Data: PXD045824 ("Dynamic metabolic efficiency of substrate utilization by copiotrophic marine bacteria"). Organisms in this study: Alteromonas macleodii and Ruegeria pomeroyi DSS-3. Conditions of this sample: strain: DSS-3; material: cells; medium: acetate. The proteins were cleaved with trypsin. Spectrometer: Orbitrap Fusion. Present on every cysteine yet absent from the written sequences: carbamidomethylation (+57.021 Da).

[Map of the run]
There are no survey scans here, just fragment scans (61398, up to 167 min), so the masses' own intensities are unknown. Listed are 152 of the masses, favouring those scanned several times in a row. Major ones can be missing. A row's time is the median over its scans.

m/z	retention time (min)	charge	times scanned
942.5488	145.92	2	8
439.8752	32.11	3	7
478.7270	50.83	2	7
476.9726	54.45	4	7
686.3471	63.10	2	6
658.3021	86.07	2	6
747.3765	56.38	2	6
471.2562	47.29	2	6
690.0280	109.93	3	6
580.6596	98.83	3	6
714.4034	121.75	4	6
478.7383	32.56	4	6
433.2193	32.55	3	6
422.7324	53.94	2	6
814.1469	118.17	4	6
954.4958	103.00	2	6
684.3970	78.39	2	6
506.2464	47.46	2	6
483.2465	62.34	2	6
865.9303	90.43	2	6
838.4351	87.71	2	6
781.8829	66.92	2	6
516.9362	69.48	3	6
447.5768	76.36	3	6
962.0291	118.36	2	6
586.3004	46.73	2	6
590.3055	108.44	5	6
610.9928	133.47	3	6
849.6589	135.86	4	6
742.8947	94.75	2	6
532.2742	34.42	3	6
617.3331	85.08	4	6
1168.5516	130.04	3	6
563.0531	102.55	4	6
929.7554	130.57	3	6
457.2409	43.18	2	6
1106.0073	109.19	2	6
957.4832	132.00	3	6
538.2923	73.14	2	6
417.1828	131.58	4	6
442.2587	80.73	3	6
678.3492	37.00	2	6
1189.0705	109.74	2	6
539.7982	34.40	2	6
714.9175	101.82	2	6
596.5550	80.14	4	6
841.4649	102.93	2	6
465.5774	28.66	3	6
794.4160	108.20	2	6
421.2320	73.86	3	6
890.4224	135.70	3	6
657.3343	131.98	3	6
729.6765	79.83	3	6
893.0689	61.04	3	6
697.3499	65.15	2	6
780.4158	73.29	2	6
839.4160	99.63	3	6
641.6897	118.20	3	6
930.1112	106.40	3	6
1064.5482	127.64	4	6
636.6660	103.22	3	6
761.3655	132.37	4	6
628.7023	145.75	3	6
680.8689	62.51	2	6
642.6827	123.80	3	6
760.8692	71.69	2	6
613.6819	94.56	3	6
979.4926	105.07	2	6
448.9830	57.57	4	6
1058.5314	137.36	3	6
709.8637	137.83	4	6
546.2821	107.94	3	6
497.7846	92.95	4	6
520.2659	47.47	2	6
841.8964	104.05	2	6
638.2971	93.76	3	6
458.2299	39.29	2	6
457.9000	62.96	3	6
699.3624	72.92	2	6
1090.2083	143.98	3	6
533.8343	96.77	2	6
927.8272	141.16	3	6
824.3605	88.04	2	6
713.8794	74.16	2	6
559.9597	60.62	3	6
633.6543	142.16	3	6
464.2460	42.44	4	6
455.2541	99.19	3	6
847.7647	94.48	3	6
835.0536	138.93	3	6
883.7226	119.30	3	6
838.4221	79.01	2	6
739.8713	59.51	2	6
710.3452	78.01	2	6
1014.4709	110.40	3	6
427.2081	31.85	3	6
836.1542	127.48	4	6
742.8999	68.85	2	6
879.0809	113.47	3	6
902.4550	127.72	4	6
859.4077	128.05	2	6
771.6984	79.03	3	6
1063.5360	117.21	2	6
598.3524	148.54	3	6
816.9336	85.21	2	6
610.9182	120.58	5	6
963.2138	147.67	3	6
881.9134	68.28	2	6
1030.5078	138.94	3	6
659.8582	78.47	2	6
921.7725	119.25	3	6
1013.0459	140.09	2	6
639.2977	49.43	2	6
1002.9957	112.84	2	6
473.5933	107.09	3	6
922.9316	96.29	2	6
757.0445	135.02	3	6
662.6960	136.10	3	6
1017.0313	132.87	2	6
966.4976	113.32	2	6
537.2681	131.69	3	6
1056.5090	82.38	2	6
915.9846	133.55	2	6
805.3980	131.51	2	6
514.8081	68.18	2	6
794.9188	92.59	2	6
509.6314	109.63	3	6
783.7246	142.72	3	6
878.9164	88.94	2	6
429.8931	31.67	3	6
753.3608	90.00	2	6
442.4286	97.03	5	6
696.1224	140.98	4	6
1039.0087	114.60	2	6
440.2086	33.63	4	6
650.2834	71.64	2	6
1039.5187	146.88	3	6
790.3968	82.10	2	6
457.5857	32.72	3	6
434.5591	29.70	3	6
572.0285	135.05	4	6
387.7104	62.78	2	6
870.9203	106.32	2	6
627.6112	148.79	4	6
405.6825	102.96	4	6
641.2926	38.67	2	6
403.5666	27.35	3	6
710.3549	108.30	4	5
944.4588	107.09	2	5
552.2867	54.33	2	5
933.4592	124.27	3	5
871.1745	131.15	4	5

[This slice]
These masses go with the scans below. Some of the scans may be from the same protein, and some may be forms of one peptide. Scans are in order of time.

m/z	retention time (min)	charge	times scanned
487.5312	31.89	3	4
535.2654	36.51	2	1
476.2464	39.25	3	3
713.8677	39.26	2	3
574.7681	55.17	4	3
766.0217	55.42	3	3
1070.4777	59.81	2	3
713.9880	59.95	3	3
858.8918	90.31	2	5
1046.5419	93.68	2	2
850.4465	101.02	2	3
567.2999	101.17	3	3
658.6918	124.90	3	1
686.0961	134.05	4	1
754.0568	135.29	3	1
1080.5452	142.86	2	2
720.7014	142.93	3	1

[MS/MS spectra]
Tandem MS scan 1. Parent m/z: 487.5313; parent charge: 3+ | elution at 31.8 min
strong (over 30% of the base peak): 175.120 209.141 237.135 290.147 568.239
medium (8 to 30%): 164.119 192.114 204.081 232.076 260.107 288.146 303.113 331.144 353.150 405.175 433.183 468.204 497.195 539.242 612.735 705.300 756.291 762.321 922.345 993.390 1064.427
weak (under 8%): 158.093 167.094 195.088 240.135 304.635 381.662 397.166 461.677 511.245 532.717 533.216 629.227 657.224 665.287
Ion assignments: 158.09: y1-NH3, 167.09: internal-GH-CO, 175.12: y1, 195.09: internal-GH, 204.08: internal-CA-CO, 209.14: a2, 232.08: internal-CA, 237.14: b2, 260.11: internal-VC, 290.15: y2, 303.11: internal-CAA, 331.14: internal-VCA, 353.15: y5++, 381.66: y6++, 397.17: b3, 405.18: y3, 461.68: y7++, 468.20: b4, 497.20: y8++, 511.25: a5, 532.72: y9++, 533.22: y9++ M+1, 539.24: b5, 568.24: y4, 612.74: y10++, 705.30: y5, 756.29: b7, 762.32: y6, 922.35: y7, 993.39: y8, 1064.43: y9
Peptide call: HVCAACGHYDDR (confident)
From: Large ribosomal subunit protein bL32 (rpmF, Q5LQJ7)

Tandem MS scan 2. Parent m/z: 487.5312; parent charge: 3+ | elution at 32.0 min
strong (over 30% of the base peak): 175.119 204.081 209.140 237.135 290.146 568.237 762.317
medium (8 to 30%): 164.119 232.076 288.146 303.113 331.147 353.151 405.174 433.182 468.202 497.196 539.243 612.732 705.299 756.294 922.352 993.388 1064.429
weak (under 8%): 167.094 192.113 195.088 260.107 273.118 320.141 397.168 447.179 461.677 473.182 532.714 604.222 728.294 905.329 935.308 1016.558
Same precursor as scan 1 and at about the same time. Recurring here: scan 1's y6, y7, y7++, y8, y8++, y9, y9++ and y10++.
Ion assignments: 167.09: internal-GH-CO, 175.12: y1, 195.09: internal-GH, 204.08: internal-CA-CO, 209.14: a2, 232.08: internal-CA, 237.14: b2, 260.11: internal-VC, 273.12: y2-NH3, 290.15: y2, 303.11: internal-CAA, 331.15: internal-VCA, 353.15: y5++, 397.17: b3, 405.17: y3, 447.18: b8++, 461.68: y7++, 468.20: b4, 473.18: internal-GHYD, 497.20: y8++, 532.71: y9++, 539.24: b5, 568.24: y4, 604.22: y10-NH3++, 612.73: y10++, 705.30: y5, 728.29: a7, 756.29: b7, 762.32: y6, 905.33: y7-NH3, 922.35: y7, 993.39: y8, 1064.43: y9
Peptide call: HVCAACGHYDDR (confident)
From: Large ribosomal subunit protein bL32 (rpmF, Q5LQJ7)

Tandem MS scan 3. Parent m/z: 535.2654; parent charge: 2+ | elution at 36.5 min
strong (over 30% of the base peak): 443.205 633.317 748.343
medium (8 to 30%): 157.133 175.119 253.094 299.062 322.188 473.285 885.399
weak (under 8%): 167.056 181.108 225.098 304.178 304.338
Ion assignments: 157.13: a2, 175.12: y1, 225.10: internal-HD-CO, 253.09: internal-HD, 304.18: b3-H2O, 322.19: b3, 443.21: y8++, 473.29: y5, 633.32: y6, 748.34: y7, 885.40: y8
Peptide call: AIHDCGGLAR (confident)
From: HTH-type transcriptional regulator MetR (metR, Q5LP37)

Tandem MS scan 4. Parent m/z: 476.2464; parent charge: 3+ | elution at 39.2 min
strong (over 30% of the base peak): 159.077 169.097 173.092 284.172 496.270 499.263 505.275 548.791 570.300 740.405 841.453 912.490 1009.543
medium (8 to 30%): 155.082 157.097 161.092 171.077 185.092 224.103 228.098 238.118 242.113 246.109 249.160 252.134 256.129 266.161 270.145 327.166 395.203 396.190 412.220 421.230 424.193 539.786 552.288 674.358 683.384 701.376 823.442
Ion assignments: 155.08: b2-H2O, 157.10: internal-SP-CO, 159.08: internal-SA, 169.10: internal-PA, 173.09: b2, 185.09: internal-SP, 228.10: internal-SAS-H2O, 238.12: internal-ASP-H2O, 242.11: b3-H2O, 246.11: internal-SAS, 252.13: internal-PAT-H2O, 256.13: internal-ASP, 266.16: y2-H2O, 270.15: internal-PAT, 284.17: y2, 327.17: internal-ASPA, 395.20: y3-NH3, 412.22: y8-H2O++, 421.23: y8++, 424.19: internal-ASQH, 496.27: y10-H2O++, 499.26: y4, 505.28: y10++, 539.79: y11-H2O++, 548.79: y11++, 552.29: y5-H2O, 570.30: y5, 683.38: y6, 740.41: y7, 823.44: y8-H2O, 841.45: y8, 912.49: y9, 1009.54: y10
Peptide call: ATSASPATGLASQHK (confident)
From: 2-oxoglutarate dehydrogenase E1 component (sucA, Q5LXC7)

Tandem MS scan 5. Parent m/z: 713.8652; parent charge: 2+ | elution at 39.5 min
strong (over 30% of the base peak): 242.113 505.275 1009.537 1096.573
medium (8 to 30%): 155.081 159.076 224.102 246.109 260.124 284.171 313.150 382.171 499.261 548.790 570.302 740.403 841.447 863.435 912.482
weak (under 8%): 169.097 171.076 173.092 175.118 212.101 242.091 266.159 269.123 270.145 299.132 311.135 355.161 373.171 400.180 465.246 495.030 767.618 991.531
The same neutral mass as scan 4, in a different charge state and at about the same time. Recurring here: that scan's y4, y5, y7, y8, y9, y10, y10++ and y11++.
Ion assignments: 155.08: b2-H2O, 159.08: internal-SA, 169.10: internal-PA, 173.09: b2, 242.11: b3-H2O, 246.11: internal-SAS, 260.12: b3, 266.16: y2-H2O, 270.15: internal-PAT, 284.17: y2, 313.15: b4-H2O, 400.18: b5-H2O, 499.26: y4, 505.28: y10++, 548.79: y11++, 570.30: y5, 740.40: y7, 841.45: y8, 912.48: y9, 991.53: y10-H2O, 1009.54: y10, 1096.57: y11
Peptide call: ATSASPATGLASQHK (confident)
From: 2-oxoglutarate dehydrogenase E1 component (sucA, Q5LXC7)

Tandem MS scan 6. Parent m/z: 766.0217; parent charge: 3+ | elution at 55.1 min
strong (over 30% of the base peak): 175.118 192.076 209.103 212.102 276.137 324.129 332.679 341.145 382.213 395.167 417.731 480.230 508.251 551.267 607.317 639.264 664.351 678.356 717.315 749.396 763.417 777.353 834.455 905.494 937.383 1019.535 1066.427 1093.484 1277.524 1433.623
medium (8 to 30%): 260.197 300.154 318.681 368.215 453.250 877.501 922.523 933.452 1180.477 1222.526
Ion assignments: 209.10: internal-AH, 212.10: internal-NP, 260.20: y2, 276.14: b5++, 300.15: internal-DAL, 324.13: internal-AHD, 332.68: b6++, 341.15: internal-PNE, 382.21: b7++, 395.17: internal-AHDA, 417.73: b8++, 453.25: b9++, 480.23: b4, 551.27: b5, 639.26: y11++, 664.35: b6, 763.42: b7, 777.35: y7, 834.46: b8, 877.50: a9, 905.49: b9, 937.38: y8, 1019.54: b10, 1066.43: y9, 1180.48: y10, 1277.52: y11
Peptide call: RAHDALVAANPNECGNCGELK (confident)
From: Large ribosomal subunit protein bL32 (rpmF, Q5LQJ7)

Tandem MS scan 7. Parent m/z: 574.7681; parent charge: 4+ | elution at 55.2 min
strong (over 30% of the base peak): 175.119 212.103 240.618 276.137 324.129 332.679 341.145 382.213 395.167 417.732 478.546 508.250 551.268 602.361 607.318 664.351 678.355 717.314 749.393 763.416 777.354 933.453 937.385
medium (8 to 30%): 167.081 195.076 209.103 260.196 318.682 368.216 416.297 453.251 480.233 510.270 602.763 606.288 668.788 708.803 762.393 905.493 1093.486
Ion assignments: 175.12: y1, 209.10: b2, 212.10: internal-NP, 324.13: b3, 341.15: internal-PNE, 395.17: b4, 416.30: y3, 478.55: y12+++, 508.25: b5, 602.36: y5, 602.76: y10-H2O++, 607.32: b6, 668.79: y11++, 678.36: b7, 708.80: y12-NH3++, 717.31: y12++, 749.39: b8, 762.39: y6, 933.45: y8, 1093.49: y9
Peptide call: AHDALVAANPNECGNCGELKR (likely); alternatively RAHDALVAANPNECGNCGELK (unlikely)
Another sequence also explains some of the peaks.

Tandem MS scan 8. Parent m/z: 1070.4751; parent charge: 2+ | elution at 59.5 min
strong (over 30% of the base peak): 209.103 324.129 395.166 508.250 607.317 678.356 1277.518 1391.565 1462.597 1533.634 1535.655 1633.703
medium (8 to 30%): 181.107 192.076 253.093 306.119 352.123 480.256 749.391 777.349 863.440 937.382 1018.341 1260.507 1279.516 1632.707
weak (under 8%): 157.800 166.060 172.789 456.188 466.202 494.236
Against scan 6, this peptide measures about 156.11 Da lighter. The peaks in common include that scan's y7, y8 and y11. Shifted by that mass: scan 6's b4 to 324.13 (b3 here), b5 to 395.17 (b4 here), b6 to 508.25 (b5 here), b7 to 607.32 (b6 here), b8 to 678.36 (b7 here).
Ion assignments: 181.11: a2, 209.10: b2, 253.09: internal-HD, 306.12: b3-H2O, 324.13: b3, 395.17: b4, 480.26: a5, 508.25: b5, 607.32: b6, 678.36: b7, 749.39: b8, 777.35: y7, 863.44: b9, 937.38: y8, 1277.52: y11, 1391.57: y12, 1462.60: y13, 1533.63: y14, 1632.71: y15, 1633.70: y15 M+1
Peptide call: AHDALVAANPNECGNCGELK (confident)
From: Large ribosomal subunit protein bL32 (rpmF, Q5LQJ7)

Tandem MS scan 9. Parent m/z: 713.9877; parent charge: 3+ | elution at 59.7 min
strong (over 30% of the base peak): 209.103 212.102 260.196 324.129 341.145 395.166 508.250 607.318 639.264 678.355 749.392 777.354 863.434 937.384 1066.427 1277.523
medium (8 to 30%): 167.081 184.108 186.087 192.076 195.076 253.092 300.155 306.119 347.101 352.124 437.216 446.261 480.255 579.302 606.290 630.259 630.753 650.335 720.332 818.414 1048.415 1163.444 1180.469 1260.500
Same neutral mass as scan 8, at another charge and at about the same time. The peaks in common include that scan's b5, b6, b7, b8, b9, y7, y8 and y11.
Ion assignments: 184.11: internal-NP-CO, 186.09: internal-AN, 209.10: b2, 212.10: internal-NP, 253.09: internal-HD, 260.20: y2, 300.16: internal-DAL, 306.12: b3-H2O, 324.13: b3, 341.15: internal-PNE, 347.10: internal-ECG, 395.17: b4, 437.22: internal-HDAL, 446.26: y4, 480.26: a5, 508.25: b5, 606.29: y5, 607.32: b6, 630.26: y11-H2O++, 630.75: y11-NH3++, 639.26: y11++, 678.36: b7, 720.33: y6, 749.39: b8, 777.35: y7, 863.43: b9, 937.38: y8, 1048.42: y9-H2O, 1066.43: y9, 1163.44: y10-NH3, 1180.47: y10, 1260.50: y11-NH3, 1277.52: y11
Peptide call: AHDALVAANPNECGNCGELK (confident)
From: Large ribosomal subunit protein bL32 (rpmF, Q5LQJ7)

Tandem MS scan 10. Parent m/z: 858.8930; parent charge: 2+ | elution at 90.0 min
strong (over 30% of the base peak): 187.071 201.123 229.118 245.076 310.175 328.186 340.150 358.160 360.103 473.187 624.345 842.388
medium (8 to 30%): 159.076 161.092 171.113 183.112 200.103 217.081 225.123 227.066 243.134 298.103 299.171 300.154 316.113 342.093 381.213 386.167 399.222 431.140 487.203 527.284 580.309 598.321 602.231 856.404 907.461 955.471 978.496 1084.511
Ion assignments: 161.09: y2, 201.12: a2, 229.12: b2, 298.10: internal-ADE-H2O, 299.17: internal-VAQ, 310.18: b3-H2O, 316.11: internal-ADE, 328.19: b3, 340.15: internal-DEI-H2O, 342.09: internal-DED-H2O, 358.16: internal-DEI, 360.10: internal-DED, 381.21: b4-H2O, 386.17: internal-AQAD, 399.22: b4, 431.14: internal-DEDA, 473.19: internal-LDED, 487.20: internal-DEIE, 527.28: b5, 580.31: b6-H2O, 598.32: b6, 842.39: b8, 955.47: b9, 1084.51: b10
Peptide call: EVVAQADEIELDEDAA (confident)
From: Large ribosomal subunit protein bL32 (rpmF, Q5LQJ7)
Another precursor seems to contribute: GLEVEIVAPADPSAPPR/2 at m/z 859.46, with 171.11: b2, 300.15: b3, 624.35: y6, 907.46: y9, 978.50: y10

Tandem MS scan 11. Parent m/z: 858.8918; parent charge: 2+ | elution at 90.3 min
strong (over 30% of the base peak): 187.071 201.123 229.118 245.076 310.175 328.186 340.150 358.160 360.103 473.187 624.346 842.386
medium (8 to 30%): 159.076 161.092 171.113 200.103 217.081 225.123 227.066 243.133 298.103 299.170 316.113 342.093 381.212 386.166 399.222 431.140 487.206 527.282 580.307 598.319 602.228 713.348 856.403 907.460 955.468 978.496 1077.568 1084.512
Same precursor as scan 10 and at about the same time. Shared peaks include that scan's b3, b4, b5, b6, b8, b9, b10 and y2.
Ion assignments: 161.09: y2, 201.12: a2, 229.12: b2, 298.10: internal-ADE-H2O, 299.17: internal-VAQ, 310.18: b3-H2O, 316.11: internal-ADE, 328.19: b3, 340.15: internal-DEI-H2O, 342.09: internal-DED-H2O, 358.16: internal-DEI, 360.10: internal-DED, 381.21: b4-H2O, 386.17: internal-AQAD, 399.22: b4, 431.14: internal-DEDA, 473.19: internal-LDED, 487.21: internal-DEIE, 527.28: b5, 580.31: b6-H2O, 598.32: b6, 713.35: b7, 842.39: b8, 955.47: b9, 1084.51: b10
Peptide call: EVVAQADEIELDEDAA (confident)
From: Large ribosomal subunit protein bL32 (rpmF, Q5LQJ7)

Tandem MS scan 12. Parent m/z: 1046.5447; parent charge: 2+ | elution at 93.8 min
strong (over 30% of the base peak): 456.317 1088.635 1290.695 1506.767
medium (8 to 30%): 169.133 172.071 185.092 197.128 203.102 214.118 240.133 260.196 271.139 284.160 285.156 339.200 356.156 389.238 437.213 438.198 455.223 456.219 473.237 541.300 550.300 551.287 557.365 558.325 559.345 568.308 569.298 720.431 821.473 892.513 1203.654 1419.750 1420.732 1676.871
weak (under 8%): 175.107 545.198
Ion assignments: none
Peptide call: unidentified

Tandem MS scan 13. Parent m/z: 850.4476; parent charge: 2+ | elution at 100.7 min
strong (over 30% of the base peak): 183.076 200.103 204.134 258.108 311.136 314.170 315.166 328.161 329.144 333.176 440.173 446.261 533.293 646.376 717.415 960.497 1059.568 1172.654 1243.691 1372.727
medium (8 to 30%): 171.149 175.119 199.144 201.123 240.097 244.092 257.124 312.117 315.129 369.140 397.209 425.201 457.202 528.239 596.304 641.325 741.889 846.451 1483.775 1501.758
Ion assignments: 183.08: b2-NH3, 200.10: b2, 201.12: internal-LS, 204.13: y2, 240.10: internal-QE-H2O, 244.09: internal-NE, 257.12: internal-QQ, 258.11: internal-QE, 311.14: b3-NH3, 314.17: internal-EAL, 315.13: internal-NEA, 315.17: y3-H2O, 328.16: b3, 329.14: internal-QEA, 333.18: y3, 440.17: b4-NH3, 446.26: y4, 457.20: b4, 528.24: b5, 533.29: y5, 641.33: b6, 646.38: y6, 717.42: y7, 741.89: y14-H2O++, 846.45: y8, 960.50: y9, 1059.57: y10, 1172.65: y11, 1243.69: y12, 1372.73: y13, 1483.78: y14-NH3
Peptide call: AQQEALVNEALSIEGK (confident)
From: 2-oxoglutarate dehydrogenase E1 component (sucA, Q5LXC7)

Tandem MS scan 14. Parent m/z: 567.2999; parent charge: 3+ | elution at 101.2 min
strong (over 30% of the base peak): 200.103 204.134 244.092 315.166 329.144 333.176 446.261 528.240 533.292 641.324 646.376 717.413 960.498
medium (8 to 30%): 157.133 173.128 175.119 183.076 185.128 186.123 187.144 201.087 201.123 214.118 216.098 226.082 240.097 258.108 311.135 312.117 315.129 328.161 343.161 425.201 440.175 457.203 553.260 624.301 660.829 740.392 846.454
The same neutral mass as scan 13, at another charge and at about the same time. Shared peaks include that scan's y2, y3, y4, y5, y6, y7, y8 and y9.
Ion assignments: 157.13: internal-AL-CO, 173.13: internal-LS-CO, 183.08: b2-NH3, 185.13: internal-AL, 186.12: y2-H2O, 200.10: b2, 201.09: internal-EA, 201.12: internal-LS, 204.13: y2, 214.12: internal-VN, 216.10: internal-NE-CO, 226.08: internal-NE-H2O, 240.10: internal-QE-H2O, 244.09: internal-NE, 258.11: internal-QE, 311.14: b3-NH3, 315.13: internal-NEA, 315.17: y3-H2O, 328.16: b3, 329.14: internal-QEA, 333.18: y3, 343.16: internal-VNE, 440.18: b4-NH3, 446.26: y4, 457.20: b4, 528.24: b5, 533.29: y5, 624.30: b6-NH3, 641.32: b6, 646.38: y6, 717.41: y7, 740.39: b7, 846.45: y8, 960.50: y9
Peptide call: AQQEALVNEALSIEGK (confident)
From: 2-oxoglutarate dehydrogenase E1 component (sucA, Q5LXC7)

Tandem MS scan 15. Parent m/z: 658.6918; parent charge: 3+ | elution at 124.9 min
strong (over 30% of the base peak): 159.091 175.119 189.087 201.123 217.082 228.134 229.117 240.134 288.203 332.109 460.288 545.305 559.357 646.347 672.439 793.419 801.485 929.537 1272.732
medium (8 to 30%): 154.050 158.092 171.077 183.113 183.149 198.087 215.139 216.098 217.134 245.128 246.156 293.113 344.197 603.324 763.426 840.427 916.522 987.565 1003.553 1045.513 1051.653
Ion assignments: 158.09: y1-NH3, 175.12: y1, 183.11: internal-VT-H2O, 189.09: a2, 201.12: internal-VT, 215.14: internal-TL, 217.08: b2, 217.13: internal-PF-CO, 228.13: internal-VQ, 229.12: internal-DL, 245.13: internal-PF, 246.16: y2, 332.11: b3, 344.20: internal-PFV, 460.29: y4, 559.36: y5, 672.44: y6, 801.49: y7, 929.54: y8, 1045.51: b9, 1272.73: y11
Peptide call: SEDLEKPFVQELVTLAR (confident)
From: HTH-type transcriptional regulator MetR (metR, Q5LP37)

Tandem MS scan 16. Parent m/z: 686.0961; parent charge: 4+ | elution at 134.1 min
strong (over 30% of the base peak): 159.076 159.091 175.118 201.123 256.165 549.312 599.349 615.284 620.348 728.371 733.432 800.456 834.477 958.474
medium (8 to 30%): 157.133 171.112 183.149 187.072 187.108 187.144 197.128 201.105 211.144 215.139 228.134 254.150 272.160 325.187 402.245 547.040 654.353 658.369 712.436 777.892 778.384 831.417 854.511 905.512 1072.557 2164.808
Ion assignments: none
Peptide call: no confident match

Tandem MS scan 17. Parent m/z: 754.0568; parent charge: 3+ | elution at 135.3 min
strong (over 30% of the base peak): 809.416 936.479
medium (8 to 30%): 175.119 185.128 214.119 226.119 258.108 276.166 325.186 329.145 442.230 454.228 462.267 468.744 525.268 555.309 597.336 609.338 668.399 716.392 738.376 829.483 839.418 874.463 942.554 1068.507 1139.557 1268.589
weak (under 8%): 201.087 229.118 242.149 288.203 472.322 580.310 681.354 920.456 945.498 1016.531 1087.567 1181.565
Ion assignments: 175.12: y1, 185.13: b2, 288.20: y2, 325.19: internal-PQV, 329.15: internal-AEQ, 442.23: b4, 454.23: internal-PQVE, 462.27: y4, 525.27: internal-PQVEA, 555.31: b5, 609.34: y5, 668.40: b6, 738.38: y6, 809.42: y7, 920.46: y8-NH3, 1068.51: y9, 1139.56: y10, 1268.59: y11
Peptide call: LAEQILPQVEAMQAEFSSLR (confident)
From: HTH-type transcriptional regulator MetR (metR, Q5LP37)

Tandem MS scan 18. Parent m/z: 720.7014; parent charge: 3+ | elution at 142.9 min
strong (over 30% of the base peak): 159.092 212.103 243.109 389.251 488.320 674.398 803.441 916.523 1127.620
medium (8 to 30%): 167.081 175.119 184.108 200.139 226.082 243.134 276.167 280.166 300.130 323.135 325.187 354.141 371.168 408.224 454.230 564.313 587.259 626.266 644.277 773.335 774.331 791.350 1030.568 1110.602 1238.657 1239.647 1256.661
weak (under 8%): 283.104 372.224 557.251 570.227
Ion assignments: 159.09: immonium W, 175.12: y1, 184.11: internal-PN-CO, 212.10: internal-PN, 226.08: b2-NH3, 243.11: b2, 243.13: internal-IE, 276.17: y2, 283.10: b3-NH3, 300.13: b3, 325.19: internal-PNI, 354.14: b4-NH3, 371.17: b4, 372.22: y3-NH3, 389.25: y3, 454.23: internal-IEPN, 488.32: y4, 557.25: b5, 564.31: y9++, 626.27: b6-H2O, 644.28: b6, 674.40: y5, 773.34: b7-H2O, 791.35: b7, 803.44: y6, 916.52: y7, 1030.57: y8, 1110.60: y9-NH3, 1127.62: y9, 1238.66: y10-H2O, 1239.65: y10-NH3, 1256.66: y10
Peptide call: NQGAWSFIEPNIEWVLTR (confident)
From: 2-oxoglutarate dehydrogenase E1 component (sucA, Q5LXC7)

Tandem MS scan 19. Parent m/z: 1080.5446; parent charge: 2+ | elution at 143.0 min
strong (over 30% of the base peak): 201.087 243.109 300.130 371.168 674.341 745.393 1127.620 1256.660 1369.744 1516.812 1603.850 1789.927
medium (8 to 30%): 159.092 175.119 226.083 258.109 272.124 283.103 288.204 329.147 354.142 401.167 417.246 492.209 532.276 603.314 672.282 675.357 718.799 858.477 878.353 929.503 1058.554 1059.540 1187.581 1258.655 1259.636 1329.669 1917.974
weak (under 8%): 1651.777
The same neutral mass as scan 18, at another charge and at about the same time. The peaks in common include scan 18's b2, b3, b4, y1, y9 and y10.
Ion assignments: 159.09: immonium W, 175.12: y1, 226.08: b2-NH3, 243.11: b2, 283.10: b3-NH3, 300.13: b3, 354.14: b4-NH3, 371.17: b4, 1127.62: y9, 1256.66: y10, 1369.74: y11, 1516.81: y12, 1603.85: y13, 1789.93: y14, 1917.97: y16
Peptide call: NQGAWSFIEPNIEWVLTR (confident)
From: 2-oxoglutarate dehydrogenase E1 component (sucA, Q5LXC7)
Another precursor seems to contribute: AGEAYEGAESAAEEAAEAAEAAEEALAAADELR/3 at m/z 1079.48, with 258.11: b3, 288.20: y2, 329.15: b4, 417.25: y3, 492.21: b5, 532.28: y4, 603.31: y5, 878.35: b9, 929.50: y9, 1058.55: y10, 1329.67: y13

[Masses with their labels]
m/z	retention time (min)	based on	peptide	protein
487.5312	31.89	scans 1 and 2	HVCAACGHYDDR	rpmF
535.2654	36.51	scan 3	AIHDCGGLAR	metR
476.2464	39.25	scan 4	ATSASPATGLASQHK	sucA
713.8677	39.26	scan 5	ATSASPATGLASQHK	sucA
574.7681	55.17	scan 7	AHDALVAANPNECGNCGELKR (uncertain)	-
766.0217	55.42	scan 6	RAHDALVAANPNECGNCGELK	rpmF
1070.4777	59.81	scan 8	AHDALVAANPNECGNCGELK	rpmF
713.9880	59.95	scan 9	AHDALVAANPNECGNCGELK	rpmF
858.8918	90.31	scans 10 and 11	EVVAQADEIELDEDAA	rpmF
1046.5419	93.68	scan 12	unknown	-
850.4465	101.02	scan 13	AQQEALVNEALSIEGK	sucA
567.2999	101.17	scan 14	AQQEALVNEALSIEGK	sucA
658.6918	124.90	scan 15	SEDLEKPFVQELVTLAR	metR
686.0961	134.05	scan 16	unknown	-
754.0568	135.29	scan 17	LAEQILPQVEAMQAEFSSLR	metR
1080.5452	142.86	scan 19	NQGAWSFIEPNIEWVLTR	sucA
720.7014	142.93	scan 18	NQGAWSFIEPNIEWVLTR	sucA

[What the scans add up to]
- Scans 1, 2, 6, 8, 9, 10 and 11: 4 peptides of Large ribosomal subunit protein bL32 (rpmF, Q5LQJ7). These scans cover residues 17-37 and 41-68 of its 68 residues.
- Scans 3, 15 and 17: 3 peptides of HTH-type transcriptional regulator MetR (metR, Q5LP37). These scans cover residues 13-22, 69-88 and 276-292 of its 301 residues.
- Scans 4, 5, 13, 14, 18 and 19: 3 peptides of 2-oxoglutarate dehydrogenase E1 component (sucA, Q5LXC7). These scans cover residues 924-941 and 955-985 of its 985 residues.